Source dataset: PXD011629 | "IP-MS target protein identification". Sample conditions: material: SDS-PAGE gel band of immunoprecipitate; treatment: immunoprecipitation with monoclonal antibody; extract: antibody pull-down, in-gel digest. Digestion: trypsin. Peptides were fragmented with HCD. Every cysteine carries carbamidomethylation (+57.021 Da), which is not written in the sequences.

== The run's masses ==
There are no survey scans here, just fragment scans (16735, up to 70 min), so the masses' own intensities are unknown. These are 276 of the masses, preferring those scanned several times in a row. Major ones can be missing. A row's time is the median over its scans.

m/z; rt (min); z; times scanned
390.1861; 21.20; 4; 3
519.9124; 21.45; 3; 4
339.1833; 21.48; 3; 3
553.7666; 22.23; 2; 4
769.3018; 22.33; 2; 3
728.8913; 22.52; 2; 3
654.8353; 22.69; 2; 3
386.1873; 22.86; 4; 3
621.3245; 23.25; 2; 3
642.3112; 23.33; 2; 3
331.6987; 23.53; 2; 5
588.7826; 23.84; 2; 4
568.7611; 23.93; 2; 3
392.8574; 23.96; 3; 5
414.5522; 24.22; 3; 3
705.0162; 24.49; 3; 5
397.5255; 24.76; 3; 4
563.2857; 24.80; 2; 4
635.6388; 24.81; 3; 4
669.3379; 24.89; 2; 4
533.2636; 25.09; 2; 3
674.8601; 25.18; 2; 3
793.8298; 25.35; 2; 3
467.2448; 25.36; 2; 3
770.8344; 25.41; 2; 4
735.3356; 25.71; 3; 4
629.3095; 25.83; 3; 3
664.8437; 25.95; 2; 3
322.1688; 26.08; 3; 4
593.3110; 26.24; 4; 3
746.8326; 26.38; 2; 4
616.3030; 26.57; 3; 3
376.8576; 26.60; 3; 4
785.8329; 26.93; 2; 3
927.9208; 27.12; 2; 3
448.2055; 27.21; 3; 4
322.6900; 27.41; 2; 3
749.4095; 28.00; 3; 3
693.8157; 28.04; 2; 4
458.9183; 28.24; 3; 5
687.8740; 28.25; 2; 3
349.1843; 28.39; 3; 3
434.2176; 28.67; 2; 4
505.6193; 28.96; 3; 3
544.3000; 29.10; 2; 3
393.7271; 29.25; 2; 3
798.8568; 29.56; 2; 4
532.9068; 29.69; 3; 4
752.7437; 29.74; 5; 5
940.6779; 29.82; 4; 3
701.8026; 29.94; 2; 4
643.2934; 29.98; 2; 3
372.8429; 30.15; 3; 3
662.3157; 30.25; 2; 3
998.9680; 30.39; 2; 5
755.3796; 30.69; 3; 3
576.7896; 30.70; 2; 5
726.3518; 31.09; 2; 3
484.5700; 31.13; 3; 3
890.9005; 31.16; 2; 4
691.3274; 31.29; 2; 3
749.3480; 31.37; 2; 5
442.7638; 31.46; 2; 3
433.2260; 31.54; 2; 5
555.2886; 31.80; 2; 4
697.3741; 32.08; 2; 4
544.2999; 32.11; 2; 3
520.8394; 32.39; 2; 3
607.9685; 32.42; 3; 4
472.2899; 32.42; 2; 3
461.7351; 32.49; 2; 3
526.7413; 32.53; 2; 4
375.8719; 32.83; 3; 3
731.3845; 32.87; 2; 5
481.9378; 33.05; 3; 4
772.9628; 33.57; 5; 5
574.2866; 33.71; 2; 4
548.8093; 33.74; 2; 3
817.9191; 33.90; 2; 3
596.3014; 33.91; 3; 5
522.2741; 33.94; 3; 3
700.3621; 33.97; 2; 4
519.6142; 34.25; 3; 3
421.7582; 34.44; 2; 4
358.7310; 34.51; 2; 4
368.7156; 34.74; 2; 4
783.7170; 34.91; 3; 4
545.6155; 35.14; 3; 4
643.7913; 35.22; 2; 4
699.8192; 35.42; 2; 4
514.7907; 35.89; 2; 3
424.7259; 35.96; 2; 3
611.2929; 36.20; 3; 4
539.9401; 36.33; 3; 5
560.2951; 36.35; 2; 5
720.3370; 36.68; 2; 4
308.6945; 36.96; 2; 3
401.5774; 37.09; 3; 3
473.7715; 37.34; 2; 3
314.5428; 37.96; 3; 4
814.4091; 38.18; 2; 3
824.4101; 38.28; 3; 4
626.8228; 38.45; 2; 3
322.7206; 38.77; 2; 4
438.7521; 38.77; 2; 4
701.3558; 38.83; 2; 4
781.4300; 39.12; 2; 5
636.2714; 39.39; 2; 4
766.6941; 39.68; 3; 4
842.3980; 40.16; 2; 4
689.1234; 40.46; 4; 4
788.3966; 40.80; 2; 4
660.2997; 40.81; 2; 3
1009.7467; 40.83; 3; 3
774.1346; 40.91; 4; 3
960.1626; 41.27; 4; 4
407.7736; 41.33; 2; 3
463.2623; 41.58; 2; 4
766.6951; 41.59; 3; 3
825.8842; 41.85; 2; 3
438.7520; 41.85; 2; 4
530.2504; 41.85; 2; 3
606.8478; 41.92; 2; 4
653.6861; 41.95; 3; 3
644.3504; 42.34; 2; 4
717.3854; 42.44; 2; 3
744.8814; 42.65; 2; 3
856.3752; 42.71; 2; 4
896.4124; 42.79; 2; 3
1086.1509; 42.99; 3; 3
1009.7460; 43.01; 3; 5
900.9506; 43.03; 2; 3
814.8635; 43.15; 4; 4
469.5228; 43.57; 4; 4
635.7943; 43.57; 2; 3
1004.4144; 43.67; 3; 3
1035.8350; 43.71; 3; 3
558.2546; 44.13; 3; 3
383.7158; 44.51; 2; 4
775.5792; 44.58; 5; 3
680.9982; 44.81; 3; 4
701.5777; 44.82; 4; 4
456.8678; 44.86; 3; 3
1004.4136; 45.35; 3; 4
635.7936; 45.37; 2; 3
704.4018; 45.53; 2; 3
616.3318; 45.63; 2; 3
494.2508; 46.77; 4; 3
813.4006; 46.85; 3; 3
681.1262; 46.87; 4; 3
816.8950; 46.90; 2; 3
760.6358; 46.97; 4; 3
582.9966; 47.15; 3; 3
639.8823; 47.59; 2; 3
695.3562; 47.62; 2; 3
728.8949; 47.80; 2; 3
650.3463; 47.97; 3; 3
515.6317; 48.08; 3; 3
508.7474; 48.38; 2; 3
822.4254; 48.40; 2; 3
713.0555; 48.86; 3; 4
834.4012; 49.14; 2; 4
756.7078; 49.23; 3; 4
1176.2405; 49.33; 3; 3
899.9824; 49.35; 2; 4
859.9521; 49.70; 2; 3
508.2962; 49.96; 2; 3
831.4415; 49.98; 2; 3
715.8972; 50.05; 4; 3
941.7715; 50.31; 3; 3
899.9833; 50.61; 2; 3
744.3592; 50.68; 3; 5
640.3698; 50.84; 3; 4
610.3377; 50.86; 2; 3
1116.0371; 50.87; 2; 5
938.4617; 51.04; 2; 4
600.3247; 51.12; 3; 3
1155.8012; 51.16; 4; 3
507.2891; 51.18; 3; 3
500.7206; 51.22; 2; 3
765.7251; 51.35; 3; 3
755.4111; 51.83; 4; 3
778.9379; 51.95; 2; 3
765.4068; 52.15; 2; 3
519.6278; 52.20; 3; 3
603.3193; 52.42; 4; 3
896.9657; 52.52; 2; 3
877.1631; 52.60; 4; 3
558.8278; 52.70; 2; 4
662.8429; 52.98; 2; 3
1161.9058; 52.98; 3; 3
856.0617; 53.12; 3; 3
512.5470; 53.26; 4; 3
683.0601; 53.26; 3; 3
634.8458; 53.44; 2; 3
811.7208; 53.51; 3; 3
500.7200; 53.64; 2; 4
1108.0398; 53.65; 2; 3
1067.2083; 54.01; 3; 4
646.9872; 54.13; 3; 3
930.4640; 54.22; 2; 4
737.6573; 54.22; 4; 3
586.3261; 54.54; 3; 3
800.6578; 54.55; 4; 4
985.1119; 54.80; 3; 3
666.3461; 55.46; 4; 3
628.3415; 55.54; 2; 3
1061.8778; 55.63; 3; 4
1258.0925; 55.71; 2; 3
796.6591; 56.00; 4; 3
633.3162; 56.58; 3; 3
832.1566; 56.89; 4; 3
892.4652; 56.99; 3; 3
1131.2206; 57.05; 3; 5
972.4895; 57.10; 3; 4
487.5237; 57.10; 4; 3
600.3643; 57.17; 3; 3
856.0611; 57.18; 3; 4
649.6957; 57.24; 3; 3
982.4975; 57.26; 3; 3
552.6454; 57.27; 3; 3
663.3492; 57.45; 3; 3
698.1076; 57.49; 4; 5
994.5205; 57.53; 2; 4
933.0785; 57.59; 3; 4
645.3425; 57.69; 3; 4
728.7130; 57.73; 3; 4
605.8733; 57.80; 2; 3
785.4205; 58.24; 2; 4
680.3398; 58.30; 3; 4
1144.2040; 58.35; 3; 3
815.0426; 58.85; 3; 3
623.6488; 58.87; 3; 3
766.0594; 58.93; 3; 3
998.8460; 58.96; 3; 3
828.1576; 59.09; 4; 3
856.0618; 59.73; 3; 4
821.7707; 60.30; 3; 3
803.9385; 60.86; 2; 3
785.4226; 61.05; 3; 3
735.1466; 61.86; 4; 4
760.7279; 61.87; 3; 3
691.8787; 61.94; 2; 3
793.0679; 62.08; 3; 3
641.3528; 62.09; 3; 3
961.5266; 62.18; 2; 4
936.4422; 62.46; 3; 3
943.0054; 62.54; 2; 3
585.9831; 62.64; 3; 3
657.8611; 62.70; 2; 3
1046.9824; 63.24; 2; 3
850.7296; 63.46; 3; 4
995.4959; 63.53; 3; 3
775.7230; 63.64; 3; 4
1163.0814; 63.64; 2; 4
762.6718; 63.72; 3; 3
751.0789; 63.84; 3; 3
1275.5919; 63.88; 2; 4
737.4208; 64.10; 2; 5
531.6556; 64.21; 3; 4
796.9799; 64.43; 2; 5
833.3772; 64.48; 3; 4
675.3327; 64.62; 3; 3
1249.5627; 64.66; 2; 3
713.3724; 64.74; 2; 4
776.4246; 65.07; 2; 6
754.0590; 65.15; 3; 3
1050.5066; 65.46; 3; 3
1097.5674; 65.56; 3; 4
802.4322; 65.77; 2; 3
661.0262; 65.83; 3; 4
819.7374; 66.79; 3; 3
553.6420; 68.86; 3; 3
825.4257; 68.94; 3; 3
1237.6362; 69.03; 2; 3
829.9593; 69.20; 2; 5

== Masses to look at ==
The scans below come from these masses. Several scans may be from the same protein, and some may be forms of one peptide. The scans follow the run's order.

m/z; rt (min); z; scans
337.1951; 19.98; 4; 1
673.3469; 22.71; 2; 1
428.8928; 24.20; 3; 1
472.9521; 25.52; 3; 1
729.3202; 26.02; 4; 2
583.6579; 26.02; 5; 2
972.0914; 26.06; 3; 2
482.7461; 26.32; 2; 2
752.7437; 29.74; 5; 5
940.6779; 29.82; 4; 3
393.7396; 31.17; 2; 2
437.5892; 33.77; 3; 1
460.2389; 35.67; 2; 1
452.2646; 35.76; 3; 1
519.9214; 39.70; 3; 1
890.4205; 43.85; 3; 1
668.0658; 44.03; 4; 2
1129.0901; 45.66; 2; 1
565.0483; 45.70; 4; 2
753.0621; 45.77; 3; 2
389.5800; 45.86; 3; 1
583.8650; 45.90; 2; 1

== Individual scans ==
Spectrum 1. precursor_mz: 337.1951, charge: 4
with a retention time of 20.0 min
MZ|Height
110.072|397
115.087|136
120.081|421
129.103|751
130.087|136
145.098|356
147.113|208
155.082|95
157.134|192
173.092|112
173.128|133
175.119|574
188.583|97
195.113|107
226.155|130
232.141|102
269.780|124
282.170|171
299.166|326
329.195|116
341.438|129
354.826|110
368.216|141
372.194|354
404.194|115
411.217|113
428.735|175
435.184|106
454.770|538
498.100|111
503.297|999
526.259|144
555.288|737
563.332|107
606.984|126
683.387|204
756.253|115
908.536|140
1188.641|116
Peptide candidates:
* TAAPPPKKPEGPR: 99%
Protein: Mitochondrial potassium channel ATP-binding subunit (ABCB8, Q9NUT2, Homo sapiens)
Assigned peaks: {"a2": 145.098, "b2-18": 155.082, "b2": 173.092, "y1": 175.119, "int. PP": 195.113, "int. PK": 226.155, "y3": 329.195, "y10^3": 368.216, "y8^2": 454.770, "y9^2": 503.297, "y5": 555.288, "y6": 683.387, "y8": 908.536}

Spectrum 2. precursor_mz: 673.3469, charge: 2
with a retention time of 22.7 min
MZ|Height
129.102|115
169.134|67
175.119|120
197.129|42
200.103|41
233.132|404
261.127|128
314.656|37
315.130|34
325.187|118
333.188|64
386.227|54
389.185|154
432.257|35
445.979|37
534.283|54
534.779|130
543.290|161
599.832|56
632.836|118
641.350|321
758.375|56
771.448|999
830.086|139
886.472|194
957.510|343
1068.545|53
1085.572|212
Peptide candidates:
* M(+15.99)LQADPNKVSAR: 99%
Protein: RNA-splicing ligase RtcB homolog (RTCB, Q9Y3I0, Homo sapiens)
Assigned peaks: {"y1": 175.119, "b2-64": 197.129, "int. QA": 200.103, "a2": 233.132, "b2": 261.127, "int. QAD": 315.130, "b3-64": 325.187, "y3": 333.188, "y7^2": 386.227, "b3": 389.185, "y4": 432.257, "y10-18^2": 534.283, "y10-17^2": 534.779, "y10^2": 543.290, "y11^2": 599.832, "parent-64^2": 641.350, "y7": 771.448, "y8": 886.472, "y9": 957.510, "y10-17": 1068.545, "y10": 1085.572}

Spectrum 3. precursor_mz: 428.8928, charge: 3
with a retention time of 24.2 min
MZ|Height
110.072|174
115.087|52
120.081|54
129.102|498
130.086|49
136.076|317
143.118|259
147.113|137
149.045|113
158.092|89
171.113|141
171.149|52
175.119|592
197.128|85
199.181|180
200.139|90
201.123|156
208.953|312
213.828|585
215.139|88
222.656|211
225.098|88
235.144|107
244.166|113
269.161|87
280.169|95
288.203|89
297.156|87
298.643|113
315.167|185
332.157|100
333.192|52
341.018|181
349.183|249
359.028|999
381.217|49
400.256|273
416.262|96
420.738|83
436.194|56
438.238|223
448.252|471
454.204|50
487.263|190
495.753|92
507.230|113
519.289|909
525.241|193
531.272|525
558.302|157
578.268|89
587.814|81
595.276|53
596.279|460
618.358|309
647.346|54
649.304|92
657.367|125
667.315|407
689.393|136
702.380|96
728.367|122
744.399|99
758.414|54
Peptide candidates:
* HSAASAAAVAVSSR: 99%
Protein: Dedicator of cytokinesis protein 10 (DOCK10, Q96BY6, Homo sapiens)
Assigned peaks: {"Imm-H": 110.072, "y1-17": 158.092, "y1": 175.119, "b2": 225.098, "b7^2": 298.643, "y3-17": 332.157, "y3": 349.183, "b5-18": 436.194, "y4": 448.252, "b5": 454.204, "b6-18": 507.230, "y5": 519.289, "b6": 525.241, "b7-18": 578.268, "b7": 596.279, "y6": 618.358, "b8-18": 649.304, "b8": 667.315, "y7": 689.393}

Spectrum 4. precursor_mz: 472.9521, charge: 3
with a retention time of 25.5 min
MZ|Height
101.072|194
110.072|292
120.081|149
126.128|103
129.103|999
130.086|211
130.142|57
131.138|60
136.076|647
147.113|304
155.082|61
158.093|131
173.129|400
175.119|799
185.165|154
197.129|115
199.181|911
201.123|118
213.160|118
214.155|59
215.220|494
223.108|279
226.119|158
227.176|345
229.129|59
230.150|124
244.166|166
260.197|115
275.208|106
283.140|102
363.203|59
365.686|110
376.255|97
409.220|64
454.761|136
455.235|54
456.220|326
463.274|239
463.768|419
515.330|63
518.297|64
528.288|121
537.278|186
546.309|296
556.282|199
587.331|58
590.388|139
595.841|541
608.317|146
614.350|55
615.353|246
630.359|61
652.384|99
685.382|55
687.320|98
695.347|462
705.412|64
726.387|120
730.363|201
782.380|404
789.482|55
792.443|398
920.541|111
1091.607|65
Peptide candidates:
* LLVGNKSDLTTKK: 99%
Protein: Ras-related protein Rab-1B (RAB1B, Q9H0U4, Homo sapiens) (or a close relative)
Assigned peaks: {"y1-18": 129.103, "y1-17": 130.086, "y1": 147.113, "a2": 199.181, "b2": 227.176, "y4-18^2": 230.150, "y2": 275.208, "y3": 376.255, "y10^2": 546.309, "y11-17^2": 587.331, "y5": 590.388, "y11^2": 595.841, "y12^2": 652.384, "y6": 705.412, "y7": 792.443, "y8": 920.541, "y10": 1091.607}
Likely co-fragmented peptide: YSSAFTNR (2+), giving y1 175.119, y4 537.278, y5 608.317, y6 695.347, y7 782.380

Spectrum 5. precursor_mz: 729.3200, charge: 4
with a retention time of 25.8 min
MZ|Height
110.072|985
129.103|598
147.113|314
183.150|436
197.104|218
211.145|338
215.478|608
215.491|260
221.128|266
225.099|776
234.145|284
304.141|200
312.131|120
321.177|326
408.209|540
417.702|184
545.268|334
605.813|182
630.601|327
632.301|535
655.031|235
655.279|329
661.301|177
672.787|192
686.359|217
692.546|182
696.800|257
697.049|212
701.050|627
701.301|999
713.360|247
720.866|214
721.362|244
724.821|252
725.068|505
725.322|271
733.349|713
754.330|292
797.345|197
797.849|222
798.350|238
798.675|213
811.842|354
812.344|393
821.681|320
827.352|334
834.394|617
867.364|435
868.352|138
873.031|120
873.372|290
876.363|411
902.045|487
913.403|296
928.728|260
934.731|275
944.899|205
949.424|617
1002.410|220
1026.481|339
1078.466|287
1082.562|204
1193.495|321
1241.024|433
Peptide candidates:
* LPSHSFEIDHEDADKDEDTTSHSSSK: 99%
Protein: Dedicator of cytokinesis protein 10 (DOCK10, Q96BY6, Homo sapiens)
Assigned peaks: {"Imm-H": 110.072, "y1-18": 129.103, "y1": 147.113, "a2": 183.150, "int. SH-28": 197.104, "b2": 211.145, "int. SH": 225.099, "y2": 234.145, "int. SHS": 312.131, "y3": 321.177, "y4": 408.209, "y8^2": 417.702, "y5": 545.268, "y6": 632.301, "y23^4": 655.031, "y23^4 13C": 655.279, "y12^2": 661.301, "y25^4": 701.050, "y25^4 13C": 701.301, "parent-18^4": 724.821, "parent-17^4": 725.068, "parent-17^4 13C": 725.322, "y7": 733.349, "y14^2": 754.330, "b14^2": 797.345, "b14^2 13C": 797.849, "b14^2 13C2": 798.350, "y15^2": 811.842, "y15^2 13C": 812.344, "y22^3": 827.352, "y8": 834.394, "y16-18^2": 867.364, "y23^3": 873.031, "y23^3 13C": 873.372, "y16^2": 876.363, "y24^3": 902.045, "y17^2": 944.899, "y9": 949.424, "y18^2": 1002.410, "b9": 1026.481, "y10": 1078.466, "y11": 1193.495}

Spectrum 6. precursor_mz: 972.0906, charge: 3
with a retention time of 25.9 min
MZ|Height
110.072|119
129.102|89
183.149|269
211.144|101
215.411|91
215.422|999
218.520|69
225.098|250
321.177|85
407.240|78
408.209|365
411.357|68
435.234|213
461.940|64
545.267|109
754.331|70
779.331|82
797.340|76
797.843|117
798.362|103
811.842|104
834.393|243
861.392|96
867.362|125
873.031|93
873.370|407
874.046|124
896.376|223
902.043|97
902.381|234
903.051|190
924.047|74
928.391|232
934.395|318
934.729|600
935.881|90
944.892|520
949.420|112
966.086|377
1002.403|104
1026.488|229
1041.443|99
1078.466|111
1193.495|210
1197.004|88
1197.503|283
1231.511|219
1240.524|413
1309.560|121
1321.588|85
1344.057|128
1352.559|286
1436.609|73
The same neutral mass as scan 5, in a different charge state and at about the same time. Shared peaks include scan 5's y10, y11, y14^2, y15^2, y17^2, y18^2, y23^3 and y24^3.
Peptide candidates:
* LPSHSFEIDHEDADKDEDTTSHSSSK: 99%
Protein: Dedicator of cytokinesis protein 10 (DOCK10, Q96BY6, Homo sapiens)
Assigned peaks: {"Imm-H": 110.072, "y1-18": 129.102, "a2": 183.149, "b2": 211.144, "int. SH": 225.098, "y3": 321.177, "a4": 407.240, "y4": 408.209, "b4": 435.234, "y5": 545.267, "y14^2": 754.331, "b14^2": 797.340, "b14^2 13C": 797.843, "y15^2": 811.842, "y8": 834.393, "b15^2": 861.392, "y16-18^2": 867.362, "y23^3": 873.031, "y24^3": 902.043, "y24^3 13C": 902.381, "y25^3": 934.395, "y25^3 13C": 934.729, "y17-18^2": 935.881, "y17^2": 944.892, "y9": 949.420, "parent-18^3": 966.086, "y18^2": 1002.403, "b9": 1026.488, "y10": 1078.466, "y11": 1193.495, "y21^2": 1197.004, "y22-18^2": 1231.511, "y22^2": 1240.524, "y12": 1321.588, "y24-17^2": 1344.057, "y24^2": 1352.559, "y13": 1436.609}

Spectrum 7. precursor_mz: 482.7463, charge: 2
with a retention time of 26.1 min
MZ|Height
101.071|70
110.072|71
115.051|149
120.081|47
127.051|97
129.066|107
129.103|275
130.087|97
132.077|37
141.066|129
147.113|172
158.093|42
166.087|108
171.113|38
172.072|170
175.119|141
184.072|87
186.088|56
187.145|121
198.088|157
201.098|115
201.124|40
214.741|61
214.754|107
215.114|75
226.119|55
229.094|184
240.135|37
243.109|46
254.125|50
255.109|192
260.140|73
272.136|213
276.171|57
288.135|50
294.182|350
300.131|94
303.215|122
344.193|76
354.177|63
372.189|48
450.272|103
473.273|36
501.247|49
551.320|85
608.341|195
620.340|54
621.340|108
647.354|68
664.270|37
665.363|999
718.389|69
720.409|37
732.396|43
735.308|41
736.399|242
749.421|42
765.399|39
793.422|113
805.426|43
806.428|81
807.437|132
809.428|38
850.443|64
Peptide candidates:
* GGGGAGGTGVFK: 99%
Protein: Dedicator of cytokinesis protein 10 (DOCK10, Q96BY6, Homo sapiens)
Assigned peaks: {"int. GA-28": 101.071, "b2": 115.051, "Imm-F": 120.081, "int. GA": 129.066, "y1-18": 129.103, "y1-17": 130.087, "y1": 147.113, "b3": 172.072, "int. GGA": 186.088, "a4": 201.098, "b4": 229.094, "int. GGGA": 243.109, "a5": 272.136, "y2-18": 276.171, "y2": 294.182, "b5": 300.131, "y4": 450.272, "y5": 551.320, "y6": 608.341, "y7-18": 647.354, "y7": 665.363, "y8-18": 718.389, "y8": 736.399, "y9": 793.422, "y10": 850.443}

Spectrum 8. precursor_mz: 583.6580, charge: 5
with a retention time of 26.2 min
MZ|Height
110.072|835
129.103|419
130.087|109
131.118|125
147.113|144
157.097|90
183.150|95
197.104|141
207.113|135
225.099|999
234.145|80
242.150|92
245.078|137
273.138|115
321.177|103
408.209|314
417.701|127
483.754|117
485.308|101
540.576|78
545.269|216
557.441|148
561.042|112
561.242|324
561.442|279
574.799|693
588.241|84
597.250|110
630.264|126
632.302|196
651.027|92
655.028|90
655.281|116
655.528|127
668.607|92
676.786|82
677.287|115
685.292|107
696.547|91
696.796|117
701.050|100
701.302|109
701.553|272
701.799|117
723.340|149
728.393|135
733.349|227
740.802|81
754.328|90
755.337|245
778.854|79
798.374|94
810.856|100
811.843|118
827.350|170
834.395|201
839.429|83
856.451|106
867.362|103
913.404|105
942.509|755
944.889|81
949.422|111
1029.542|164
The same neutral mass as scan 5, in a different charge state and at about the same time. Shared peaks include that scan's y7, y8, y8^2, y9, y14^2, y15^2, y17^2 and y22^3.
Peptide candidates:
* LPSHSFEIDHEDADKDEDTTSHSSSK: 99%
Protein: Dedicator of cytokinesis protein 10 (DOCK10, Q96BY6, Homo sapiens)
Assigned peaks: {"Imm-H": 110.072, "y1-18": 129.103, "y1-17": 130.087, "y1": 147.113, "a2": 183.150, "y2": 234.145, "y5^2": 273.138, "y3": 321.177, "y4": 408.209, "y8^2": 417.701, "y5": 545.269, "y25^5": 561.042, "y25^5 13C": 561.242, "y25^5 13C2": 561.442, "y11-18^2": 588.241, "y11^2": 597.250, "y17^3": 630.264, "y6": 632.302, "y18^3": 668.607, "int. PSHSFE": 685.292, "y7": 733.349, "y14^2": 754.328, "b7": 798.374, "y15^2": 811.843, "y22^3": 827.350, "y8": 834.395, "y16-18^2": 867.362, "y17^2": 944.889, "y9": 949.422}

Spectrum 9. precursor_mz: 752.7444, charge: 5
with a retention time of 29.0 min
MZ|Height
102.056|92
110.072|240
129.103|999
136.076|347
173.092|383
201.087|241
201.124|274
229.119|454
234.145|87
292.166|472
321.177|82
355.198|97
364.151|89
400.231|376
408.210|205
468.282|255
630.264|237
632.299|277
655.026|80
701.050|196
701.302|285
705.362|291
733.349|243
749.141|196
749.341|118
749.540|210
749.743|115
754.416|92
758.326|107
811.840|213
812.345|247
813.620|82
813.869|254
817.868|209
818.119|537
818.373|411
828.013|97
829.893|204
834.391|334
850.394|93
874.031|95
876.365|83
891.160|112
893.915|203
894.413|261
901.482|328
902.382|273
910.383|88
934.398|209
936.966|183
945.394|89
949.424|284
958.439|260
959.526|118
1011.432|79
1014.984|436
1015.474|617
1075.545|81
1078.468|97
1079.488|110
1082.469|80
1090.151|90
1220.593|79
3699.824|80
Against scan 8, this peptide measures about 845.43 Da heavier. The peaks in common include that scan's y3, y4, y6, y7, y8, y9, y15^2 and y17^3.
Peptide candidates:
* AEYKPEKLPSHSFEIDHEDADKDEDTTSHSSSK: 90%
Protein: Dedicator of cytokinesis protein 10 (DOCK10, Q96BY6, Homo sapiens)
Assigned peaks: {"Imm-E": 102.056, "Imm-H": 110.072, "y1-18": 129.103, "Imm-Y": 136.076, "a2": 173.092, "b2": 201.087, "y2": 234.145, "y3": 321.177, "int. KPE": 355.198, "b3": 364.151, "y4": 408.210, "int. PEKL": 468.282, "y17^3": 630.264, "y6": 632.299, "y7": 733.349, "parent-18^5": 749.141, "parent-17^5": 749.341, "parent-17^5 13C": 749.540, "parent-17^5 13C2": 749.743, "y15^2": 811.840, "y15^2 13C": 812.345, "y8": 834.391, "y16^2": 876.365, "y25^3": 934.398, "y9": 949.424, "b8": 959.526, "y10": 1078.468, "y29^3": 1090.151}

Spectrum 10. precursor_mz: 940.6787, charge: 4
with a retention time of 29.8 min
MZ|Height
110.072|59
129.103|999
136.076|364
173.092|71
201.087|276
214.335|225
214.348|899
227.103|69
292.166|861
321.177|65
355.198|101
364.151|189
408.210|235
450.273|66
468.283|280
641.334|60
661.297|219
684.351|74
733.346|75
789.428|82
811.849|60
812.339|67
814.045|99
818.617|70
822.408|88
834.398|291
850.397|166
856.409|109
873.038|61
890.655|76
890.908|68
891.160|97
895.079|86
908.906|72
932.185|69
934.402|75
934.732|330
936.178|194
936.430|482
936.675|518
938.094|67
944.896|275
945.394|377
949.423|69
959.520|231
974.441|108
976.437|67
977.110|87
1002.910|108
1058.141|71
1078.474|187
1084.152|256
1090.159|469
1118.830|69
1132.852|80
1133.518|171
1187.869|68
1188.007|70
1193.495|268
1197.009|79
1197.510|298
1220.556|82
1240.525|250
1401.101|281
Same neutral mass as scan 9, at another charge. Recurring here: that scan's y4, y7, y8, y9, y10, y15^2, y25^3 and y29^3.
Peptide candidates:
* AEYKPEKLPSHSFEIDHEDADKDEDTTSHSSSK: 99%
Protein: Dedicator of cytokinesis protein 10 (DOCK10, Q96BY6, Homo sapiens)
Assigned peaks: {"Imm-H": 110.072, "y1-18": 129.103, "Imm-Y": 136.076, "a2": 173.092, "b2": 201.087, "int. PE": 227.103, "int. YK": 292.166, "y3": 321.177, "int. KPE": 355.198, "b3": 364.151, "y4": 408.210, "int. PEKL": 468.283, "y12^2": 661.297, "b12^2": 684.351, "y7": 733.346, "y15^2": 811.849, "b14^2": 822.408, "y8": 834.398, "b22^3": 856.409, "y23^3": 873.038, "y31^4": 890.655, "y31^4 13C": 890.908, "y31^4 13C2": 891.160, "y25^3": 934.402, "parent-18^4": 936.178, "parent-17^4": 936.430, "parent-17^4 13C": 936.675, "y17^2": 944.896, "y17^2 13C": 945.394, "y9": 949.423, "b8": 959.520, "y10": 1078.474, "y29^3": 1090.159, "y30^3": 1132.852, "y21-18^2": 1188.007, "y11": 1193.495, "y21^2": 1197.009, "y22^2": 1240.525, "y25^2": 1401.101}

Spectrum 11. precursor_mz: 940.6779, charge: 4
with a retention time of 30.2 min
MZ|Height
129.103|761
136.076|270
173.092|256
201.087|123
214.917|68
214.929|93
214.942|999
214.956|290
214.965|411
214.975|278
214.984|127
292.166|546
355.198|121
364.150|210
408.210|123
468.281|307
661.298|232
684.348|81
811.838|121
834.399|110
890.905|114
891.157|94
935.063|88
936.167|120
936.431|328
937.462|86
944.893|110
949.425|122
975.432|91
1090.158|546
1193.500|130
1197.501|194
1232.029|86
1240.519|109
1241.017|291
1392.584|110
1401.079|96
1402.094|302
Same neutral mass as scan 9, in a different charge state. Shared peaks include scan 9's b2, b3, y4, y8, y9, y15^2 and y29^3.
Peptide candidates:
* AEYKPEKLPSHSFEIDHEDADKDEDTTSHSSSK: 90%
Protein: Dedicator of cytokinesis protein 10 (DOCK10, Q96BY6, Homo sapiens)
Assigned peaks: {"y1-18": 129.103, "Imm-Y": 136.076, "a2": 173.092, "b2": 201.087, "int. KPE": 355.198, "b3": 364.150, "y4": 408.210, "int. PEKL": 468.281, "y12^2": 661.298, "b12^2": 684.348, "y15^2": 811.838, "y8": 834.399, "parent-18^4": 936.167, "parent-17^4": 936.431, "y17^2": 944.893, "y9": 949.425, "y29^3": 1090.158, "y11": 1193.500, "y22^2": 1240.519, "y22^2 13C": 1241.017, "y25-17^2": 1392.584, "y25^2": 1401.079}

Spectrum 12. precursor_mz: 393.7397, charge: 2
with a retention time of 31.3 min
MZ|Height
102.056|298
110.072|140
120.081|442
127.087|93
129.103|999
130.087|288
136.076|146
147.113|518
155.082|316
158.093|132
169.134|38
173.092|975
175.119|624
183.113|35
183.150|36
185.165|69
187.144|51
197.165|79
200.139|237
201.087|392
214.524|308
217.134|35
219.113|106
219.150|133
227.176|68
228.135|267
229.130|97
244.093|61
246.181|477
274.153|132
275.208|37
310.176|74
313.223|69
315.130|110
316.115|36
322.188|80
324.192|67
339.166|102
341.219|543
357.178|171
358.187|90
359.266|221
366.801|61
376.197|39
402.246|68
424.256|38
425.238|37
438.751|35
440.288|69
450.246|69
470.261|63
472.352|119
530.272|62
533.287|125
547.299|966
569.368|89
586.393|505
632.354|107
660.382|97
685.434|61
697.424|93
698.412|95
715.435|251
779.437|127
Peptide candidates:
* AENLLVK: 99%
Protein: Dedicator of cytokinesis protein 10 (DOCK10, Q96BY6, Homo sapiens)
Assigned peaks: {"Imm-E": 102.056, "y1-18": 129.103, "y1-17": 130.087, "y1": 147.113, "a2": 173.092, "b2": 201.087, "y2": 246.181, "b3": 315.130, "int. ENL-18": 339.166, "int. NLL": 341.219, "int. ENL": 357.178, "y3": 359.266, "int. NLLV": 440.288, "int. ENLL": 470.261, "y4": 472.352, "y5-17": 569.368, "y5": 586.393, "y6-18": 697.424, "y6-17": 698.412, "y6": 715.435}

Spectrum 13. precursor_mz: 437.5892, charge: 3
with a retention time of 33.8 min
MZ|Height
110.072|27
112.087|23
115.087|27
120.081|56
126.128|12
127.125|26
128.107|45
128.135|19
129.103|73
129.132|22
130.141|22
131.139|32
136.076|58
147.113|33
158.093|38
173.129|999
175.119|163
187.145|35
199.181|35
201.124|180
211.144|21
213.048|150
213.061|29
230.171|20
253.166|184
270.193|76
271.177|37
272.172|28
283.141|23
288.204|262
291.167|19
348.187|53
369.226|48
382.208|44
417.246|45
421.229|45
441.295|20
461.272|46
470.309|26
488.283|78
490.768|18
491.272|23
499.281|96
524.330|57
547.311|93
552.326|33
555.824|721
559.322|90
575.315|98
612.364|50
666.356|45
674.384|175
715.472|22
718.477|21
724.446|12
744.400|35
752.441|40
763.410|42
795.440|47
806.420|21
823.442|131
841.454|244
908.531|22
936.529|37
Peptide candidates:
* SLLRPGQAAELR: 99%
Protein: Dedicator of cytokinesis protein 10 (DOCK10, Q96BY6, Homo sapiens)
Assigned peaks: {"Imm-R-17": 112.087, "y1-17": 158.093, "a2": 173.129, "y1": 175.119, "b2": 201.124, "y2-18": 270.193, "y2-17": 271.177, "int. PGQ": 283.141, "y2": 288.204, "y3": 417.246, "y8^2": 421.229, "b4": 470.309, "y4": 488.283, "y9-17^2": 490.768, "y9^2": 499.281, "y10-17^2": 547.311, "y10^2": 555.824, "y5": 559.322, "y11^2": 612.364, "a7": 724.446, "y7": 744.400, "b7": 752.441, "y8-18": 823.442, "y8": 841.454}

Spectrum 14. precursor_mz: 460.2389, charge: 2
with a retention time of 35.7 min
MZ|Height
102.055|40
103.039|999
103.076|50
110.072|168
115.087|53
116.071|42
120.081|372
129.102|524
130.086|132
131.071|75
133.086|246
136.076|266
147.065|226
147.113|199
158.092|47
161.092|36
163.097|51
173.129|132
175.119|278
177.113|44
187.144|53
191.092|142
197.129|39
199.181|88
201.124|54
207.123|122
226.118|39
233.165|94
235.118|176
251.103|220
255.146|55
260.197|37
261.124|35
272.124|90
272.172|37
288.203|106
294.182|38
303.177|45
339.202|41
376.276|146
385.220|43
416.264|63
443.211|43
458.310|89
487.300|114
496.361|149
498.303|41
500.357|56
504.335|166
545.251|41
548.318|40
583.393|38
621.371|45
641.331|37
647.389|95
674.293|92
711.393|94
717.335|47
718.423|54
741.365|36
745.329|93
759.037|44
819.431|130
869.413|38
Peptide candidates: unidentified

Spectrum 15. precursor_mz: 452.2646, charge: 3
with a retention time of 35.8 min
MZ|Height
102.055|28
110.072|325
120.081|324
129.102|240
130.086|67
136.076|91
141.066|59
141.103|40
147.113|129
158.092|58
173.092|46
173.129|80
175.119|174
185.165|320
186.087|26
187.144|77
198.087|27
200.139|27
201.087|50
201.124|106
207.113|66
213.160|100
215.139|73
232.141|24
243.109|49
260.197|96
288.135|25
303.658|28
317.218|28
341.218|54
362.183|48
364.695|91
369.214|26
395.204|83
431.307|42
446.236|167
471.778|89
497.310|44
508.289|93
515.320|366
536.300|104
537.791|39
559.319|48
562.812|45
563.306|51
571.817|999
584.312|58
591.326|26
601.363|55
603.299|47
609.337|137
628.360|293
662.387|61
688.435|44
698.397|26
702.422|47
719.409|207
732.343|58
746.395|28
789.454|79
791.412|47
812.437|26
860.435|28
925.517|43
Peptide candidates:
* VLAELNRIPSSR: 99%
Protein: Ribosomal oxygenase 1 (RIOX1, Q9H6W3, Homo sapiens)
Assigned peaks: {"Imm-E": 102.055, "y1-17": 158.092, "y1": 175.119, "a2": 185.165, "b2": 213.160, "y4": 446.236, "y8^2": 471.778, "y9^2": 536.300, "y5": 559.319, "y10-18^2": 562.812, "y10-17^2": 563.306, "y10^2": 571.817, "y11^2": 628.360, "y6-17": 698.397, "y7-17": 812.437, "y8-17": 925.517}
Likely co-fragmented peptide: TGHSLLHTLYGR (3+), giving y2 232.141, y3 395.204, y4 508.289, b6 609.337, b7 746.395

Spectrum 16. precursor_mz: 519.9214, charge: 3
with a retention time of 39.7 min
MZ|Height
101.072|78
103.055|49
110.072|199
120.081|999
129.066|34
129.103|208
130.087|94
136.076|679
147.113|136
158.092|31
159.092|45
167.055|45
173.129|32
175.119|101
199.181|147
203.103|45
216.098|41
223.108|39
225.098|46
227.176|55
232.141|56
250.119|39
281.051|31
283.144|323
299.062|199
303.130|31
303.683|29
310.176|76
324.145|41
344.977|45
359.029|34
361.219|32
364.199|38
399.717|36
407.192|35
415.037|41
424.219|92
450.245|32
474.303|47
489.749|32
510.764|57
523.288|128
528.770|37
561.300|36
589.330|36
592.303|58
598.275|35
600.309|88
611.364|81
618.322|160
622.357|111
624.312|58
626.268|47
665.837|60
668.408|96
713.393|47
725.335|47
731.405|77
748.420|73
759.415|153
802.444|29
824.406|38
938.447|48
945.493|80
Peptide candidates:
* FYSSQWHVVNYK: 99%
Protein: Dedicator of cytokinesis protein 10 (DOCK10, Q96BY6, Homo sapiens)
Assigned peaks: {"Imm-Q": 101.072, "Imm-H": 110.072, "Imm-F": 120.081, "y1-18": 129.103, "y1-17": 130.087, "Imm-Y": 136.076, "y1": 147.113, "Imm-W": 159.092, "int. SQ": 216.098, "a2": 283.144, "int. SSQ": 303.130, "y2": 310.176, "int. WH": 324.145, "y3-17": 407.192, "y3": 424.219, "int. HVVN": 450.245, "y4": 523.288, "y8-17^2": 528.770, "y5": 622.357, "y10^2": 624.312, "y6": 759.415, "y7": 945.493}

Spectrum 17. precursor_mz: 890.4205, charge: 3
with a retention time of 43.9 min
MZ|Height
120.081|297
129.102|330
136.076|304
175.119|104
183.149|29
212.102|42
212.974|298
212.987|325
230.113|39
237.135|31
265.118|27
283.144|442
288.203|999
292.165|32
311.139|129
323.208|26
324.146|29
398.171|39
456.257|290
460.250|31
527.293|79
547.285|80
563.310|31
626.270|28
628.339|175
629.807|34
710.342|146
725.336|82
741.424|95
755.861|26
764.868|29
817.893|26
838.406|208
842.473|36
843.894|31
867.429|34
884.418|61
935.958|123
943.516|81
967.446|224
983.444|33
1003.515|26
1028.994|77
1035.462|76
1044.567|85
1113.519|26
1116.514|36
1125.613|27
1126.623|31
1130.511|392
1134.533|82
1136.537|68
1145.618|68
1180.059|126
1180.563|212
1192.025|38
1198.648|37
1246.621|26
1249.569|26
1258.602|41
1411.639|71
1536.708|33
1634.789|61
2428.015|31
Relative to scan 16, the neutral mass is about 1111.50 Da heavier. Moved by the same mass, divided by the ion's charge: scan 16's y1 to 1258.602 (y10 here), y4 to 1634.789 (y13 here), y10^2 to 1180.059 (y19^2 here).
Peptide candidates:
* FYSSQWHVVNYKYEQYSGDIR: 99%
Protein: Dedicator of cytokinesis protein 10 (DOCK10, Q96BY6, Homo sapiens)
Assigned peaks: {"Imm-F": 120.081, "Imm-Y": 136.076, "y1": 175.119, "int. HV": 237.135, "a2": 283.144, "y2": 288.203, "int. YK": 292.165, "b2": 311.139, "int. WH": 324.146, "b3": 398.171, "y4": 460.250, "y5": 547.285, "y10^2": 629.807, "y6": 710.342, "y13^2": 817.893, "y7": 838.406, "y14^2": 867.429, "parent-18^3": 884.418, "y15^2": 935.958, "y8": 967.446, "y16^2": 1028.994, "b8": 1035.462, "y9": 1130.511, "b9": 1134.533, "y18^2": 1136.537, "y19^2": 1180.059, "y19^2 13C": 1180.563, "y10": 1258.602, "b11": 1411.639, "y13": 1634.789}

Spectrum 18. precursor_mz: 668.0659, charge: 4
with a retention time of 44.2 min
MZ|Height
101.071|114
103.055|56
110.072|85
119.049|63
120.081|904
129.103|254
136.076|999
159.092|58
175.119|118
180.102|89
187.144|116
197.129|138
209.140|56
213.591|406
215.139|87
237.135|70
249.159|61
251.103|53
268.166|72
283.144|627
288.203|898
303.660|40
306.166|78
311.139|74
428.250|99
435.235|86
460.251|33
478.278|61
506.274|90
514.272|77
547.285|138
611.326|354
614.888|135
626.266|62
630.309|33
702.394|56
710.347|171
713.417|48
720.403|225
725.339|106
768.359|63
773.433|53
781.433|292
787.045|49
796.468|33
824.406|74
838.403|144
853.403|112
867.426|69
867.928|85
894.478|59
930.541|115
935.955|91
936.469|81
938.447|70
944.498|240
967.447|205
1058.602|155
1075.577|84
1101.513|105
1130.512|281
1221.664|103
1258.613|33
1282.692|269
The same neutral mass as scan 17, at another charge and at about the same time. Shared peaks include that scan's y5, y6, y7, y8, y9, y10, y14^2 and y15^2.
Peptide candidates:
* FYSSQWHVVNYKYEQYSGDIR: 99%
Protein: Dedicator of cytokinesis protein 10 (DOCK10, Q96BY6, Homo sapiens)
Assigned peaks: {"Imm-Q": 101.071, "Imm-H": 110.072, "Imm-F": 120.081, "Imm-Y": 136.076, "Imm-W": 159.092, "y1": 175.119, "int. HV-28": 209.140, "int. HV": 237.135, "int. YS": 251.103, "a2": 283.144, "y2": 288.203, "b2": 311.139, "y4": 460.251, "y5": 547.285, "y6": 710.347, "y12^2": 768.359, "y19^3": 787.045, "y7": 838.403, "y14^2": 867.426, "y14^2 13C": 867.928, "y15^2": 935.955, "y8": 967.447, "y9": 1130.512, "y10": 1258.613}

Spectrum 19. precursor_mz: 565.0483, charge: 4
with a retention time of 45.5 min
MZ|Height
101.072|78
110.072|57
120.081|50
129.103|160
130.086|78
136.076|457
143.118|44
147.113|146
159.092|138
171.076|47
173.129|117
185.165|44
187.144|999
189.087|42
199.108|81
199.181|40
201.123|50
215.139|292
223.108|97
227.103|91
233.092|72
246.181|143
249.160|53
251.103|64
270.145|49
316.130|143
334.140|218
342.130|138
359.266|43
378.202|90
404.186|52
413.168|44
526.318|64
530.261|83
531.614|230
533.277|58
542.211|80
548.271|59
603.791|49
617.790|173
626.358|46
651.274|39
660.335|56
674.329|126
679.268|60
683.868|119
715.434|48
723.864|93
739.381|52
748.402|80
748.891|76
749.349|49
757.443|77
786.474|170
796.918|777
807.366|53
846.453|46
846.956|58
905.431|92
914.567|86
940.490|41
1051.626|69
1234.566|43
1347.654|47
Relative to scan 12, this peptide measures about 1470.70 Da heavier. The peaks in common include scan 12's y1, y2, y3 and y6.
Peptide candidates:
* TLYSTVPEDAEHKAENLLVK: 99%
Protein: Dedicator of cytokinesis protein 10 (DOCK10, Q96BY6, Homo sapiens)
Assigned peaks: {"Imm-H": 110.072, "y1-18": 129.103, "y1-17": 130.086, "Imm-Y": 136.076, "y1": 147.113, "int. ST-18": 171.076, "int. TV-28": 173.129, "a2": 187.144, "int. ST": 189.087, "int. PE-28": 199.108, "int. TV": 201.123, "b2": 215.139, "int. YS-28": 223.108, "int. PE": 227.103, "int. YS-18": 233.092, "y2": 246.181, "int. YS": 251.103, "int. PED": 342.130, "y3": 359.266, "b3": 378.202, "int. PEDA": 413.168, "y9^2": 526.318, "y14^3": 531.614, "int. PEDAE": 542.211, "b5-18": 548.271, "y11^2": 626.358, "int. PEDAEH": 679.268, "y12^2": 683.868, "y6": 715.434, "y13-18^2": 739.381, "y7": 786.474, "y14^2": 796.918, "y15^2": 846.453, "y15^2 13C": 846.956, "y8": 914.567, "y17^2": 940.490, "y9": 1051.626}

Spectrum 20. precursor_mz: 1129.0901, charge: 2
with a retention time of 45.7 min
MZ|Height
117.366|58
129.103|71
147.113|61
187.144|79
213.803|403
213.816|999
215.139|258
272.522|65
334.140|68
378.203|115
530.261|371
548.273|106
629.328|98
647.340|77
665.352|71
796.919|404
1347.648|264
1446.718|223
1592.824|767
Same neutral mass as scan 19, in a different charge state and at about the same time. The peaks in common include scan 19's b2, b3, y1 and y14^2.
Peptide candidates:
* TLYSTVPEDAEHKAENLLVK: 60%
* none of these: 40%
Protein: Dedicator of cytokinesis protein 10 (DOCK10, Q96BY6, Homo sapiens), if the peptide is right
Assigned peaks: {"y1-18": 129.103, "y1": 147.113, "a2": 187.144, "b2": 215.139, "b3": 378.203, "b5-18": 548.273, "b6-18": 647.340, "b6": 665.352, "y14^2": 796.919, "y14": 1592.824}

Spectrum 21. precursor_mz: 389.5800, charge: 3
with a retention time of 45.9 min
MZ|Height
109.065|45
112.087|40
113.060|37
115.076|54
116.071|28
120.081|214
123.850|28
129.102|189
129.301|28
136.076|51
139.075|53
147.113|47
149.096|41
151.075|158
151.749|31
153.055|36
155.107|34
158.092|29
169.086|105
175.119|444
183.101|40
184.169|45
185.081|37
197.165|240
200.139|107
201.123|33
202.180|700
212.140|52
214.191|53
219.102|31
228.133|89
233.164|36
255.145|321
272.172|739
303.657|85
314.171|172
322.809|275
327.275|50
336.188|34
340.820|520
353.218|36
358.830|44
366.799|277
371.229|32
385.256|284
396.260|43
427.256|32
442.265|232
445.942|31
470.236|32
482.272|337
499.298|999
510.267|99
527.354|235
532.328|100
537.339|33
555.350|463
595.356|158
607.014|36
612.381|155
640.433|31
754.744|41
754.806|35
Peptide candidates:
* KIEALLNLPR: 99%
Protein: Complex I assembly factor TIMMDC1, mitochondrial (TIMMDC1, Q9NPL8, Homo sapiens)
Assigned peaks: {"Imm-R-17": 112.087, "y1-17": 158.092, "y1": 175.119, "int. LN-28": 200.139, "a2": 214.191, "int. LN": 228.133, "y2-17": 255.145, "y2": 272.172, "int. IEA": 314.171, "b3-18": 353.218, "b3": 371.229, "y3": 385.256, "int. IEAL": 427.256, "b4": 442.265, "y4-17": 482.272, "y4": 499.298, "a5": 527.354, "b5-18": 537.339, "b5": 555.350, "y5-17": 595.356, "y5": 612.381}

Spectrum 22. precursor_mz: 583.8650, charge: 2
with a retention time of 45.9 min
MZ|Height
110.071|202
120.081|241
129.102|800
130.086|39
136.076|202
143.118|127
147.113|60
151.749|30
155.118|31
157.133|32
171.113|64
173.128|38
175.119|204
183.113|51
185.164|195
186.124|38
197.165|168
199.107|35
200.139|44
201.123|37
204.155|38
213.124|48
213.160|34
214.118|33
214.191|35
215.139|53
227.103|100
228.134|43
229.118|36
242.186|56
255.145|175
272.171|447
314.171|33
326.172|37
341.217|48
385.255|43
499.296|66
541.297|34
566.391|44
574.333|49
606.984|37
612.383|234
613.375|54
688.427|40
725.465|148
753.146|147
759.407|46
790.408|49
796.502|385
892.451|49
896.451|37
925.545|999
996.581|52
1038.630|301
The same neutral mass as scan 21, at another charge and at about the same time. Recurring here: that scan's y1, y2, y3, y4 and y5.
Peptide candidates:
* KIEALLNLPR: 99%
Protein: Complex I assembly factor TIMMDC1, mitochondrial (TIMMDC1, Q9NPL8, Homo sapiens)
Assigned peaks: {"y1": 175.119, "int. LN-28": 200.139, "a2": 214.191, "int. LN": 228.134, "b2": 242.186, "y2-17": 255.145, "y2": 272.171, "int. IEA": 314.171, "int. LLN": 341.217, "y3": 385.255, "y4": 499.296, "y5": 612.383, "y6": 725.465, "y7": 796.502, "y8": 925.545, "y9": 1038.630}

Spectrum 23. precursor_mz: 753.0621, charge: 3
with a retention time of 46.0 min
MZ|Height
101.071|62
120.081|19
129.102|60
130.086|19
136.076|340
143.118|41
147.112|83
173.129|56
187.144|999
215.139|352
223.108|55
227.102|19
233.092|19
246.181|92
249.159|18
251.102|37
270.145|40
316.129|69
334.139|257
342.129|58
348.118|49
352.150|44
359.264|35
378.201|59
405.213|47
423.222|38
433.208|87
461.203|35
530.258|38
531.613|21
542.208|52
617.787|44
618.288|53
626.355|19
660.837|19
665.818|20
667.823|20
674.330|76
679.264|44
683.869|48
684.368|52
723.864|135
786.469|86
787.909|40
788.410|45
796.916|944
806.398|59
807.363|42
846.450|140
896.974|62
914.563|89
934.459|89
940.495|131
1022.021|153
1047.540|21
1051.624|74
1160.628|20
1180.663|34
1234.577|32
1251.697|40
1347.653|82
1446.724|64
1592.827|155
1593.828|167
Same neutral mass as scan 19, at another charge and at about the same time. Shared peaks include that scan's y7, y8, y9, y11^2, y12^2, y14^2, y15^2 and y17^2.
Peptide candidates:
* TLYSTVPEDAEHKAENLLVK: 99%
Protein: Dedicator of cytokinesis protein 10 (DOCK10, Q96BY6, Homo sapiens)
Assigned peaks: {"y1-18": 129.102, "y1-17": 130.086, "Imm-Y": 136.076, "y1": 147.112, "a2": 187.144, "b2": 215.139, "int. YS-28": 223.108, "int. PE": 227.102, "int. YS-18": 233.092, "y2": 246.181, "int. YS": 251.102, "int. YST-18": 334.139, "int. PED": 342.129, "int. YST": 352.150, "y3": 359.264, "b3": 378.201, "int. PEDAE": 542.208, "y11^2": 626.355, "int. PEDAEH": 679.264, "y12^2": 683.869, "y12^2 13C": 684.368, "y7": 786.469, "y14-18^2": 787.909, "y14-17^2": 788.410, "y14^2": 796.916, "y15^2": 846.450, "y16^2": 896.974, "y8": 914.563, "y17^2": 940.495, "y18^2": 1022.021, "y9": 1051.624, "y10": 1180.663, "y11": 1251.697, "y14": 1592.827, "y14 13C": 1593.828}

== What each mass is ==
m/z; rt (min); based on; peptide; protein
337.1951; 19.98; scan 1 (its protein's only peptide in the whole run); TAAPPPKKPEGPR; ABCB8 (rests on one peptide)
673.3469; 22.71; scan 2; M(+15.99)LQADPNKVSAR; RTCB
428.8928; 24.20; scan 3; HSAASAAAVAVSSR; DOCK10
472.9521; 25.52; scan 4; LLVGNKSDLTTKK; RAB1B (or a close relative)
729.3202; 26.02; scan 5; LPSHSFEIDHEDADKDEDTTSHSSSK; DOCK10
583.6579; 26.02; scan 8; LPSHSFEIDHEDADKDEDTTSHSSSK; DOCK10
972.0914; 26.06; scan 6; LPSHSFEIDHEDADKDEDTTSHSSSK; DOCK10
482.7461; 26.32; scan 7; GGGGAGGTGVFK; DOCK10
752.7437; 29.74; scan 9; AEYKPEKLPSHSFEIDHEDADKDEDTTSHSSSK; DOCK10
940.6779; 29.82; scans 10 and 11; AEYKPEKLPSHSFEIDHEDADKDEDTTSHSSSK; DOCK10
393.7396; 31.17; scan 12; AENLLVK; DOCK10
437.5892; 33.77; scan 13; SLLRPGQAAELR; DOCK10
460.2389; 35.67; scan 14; no label; -
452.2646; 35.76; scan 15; VLAELNRIPSSR; RIOX1
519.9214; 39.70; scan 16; FYSSQWHVVNYK; DOCK10
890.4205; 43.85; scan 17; FYSSQWHVVNYKYEQYSGDIR; DOCK10
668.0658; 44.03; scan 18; FYSSQWHVVNYKYEQYSGDIR; DOCK10
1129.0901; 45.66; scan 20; TLYSTVPEDAEHKAENLLVK (uncertain); DOCK10, if the peptide is right
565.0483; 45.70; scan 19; TLYSTVPEDAEHKAENLLVK; DOCK10
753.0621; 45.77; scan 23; TLYSTVPEDAEHKAENLLVK; DOCK10
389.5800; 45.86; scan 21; KIEALLNLPR; TIMMDC1
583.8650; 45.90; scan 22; KIEALLNLPR; TIMMDC1

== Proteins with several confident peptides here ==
- Scans 3, 5, 6, 7, 8, 9, 10, 11, 12, 13, 16, 17, 18, 19 and 23: 9 peptides of Dedicator of cytokinesis protein 10 (DOCK10, Q96BY6, Homo sapiens). These scans cover residues 12-37, 91-110, 115-135 and 140-184 of its 2186 residues. Scan 20 may belong here too.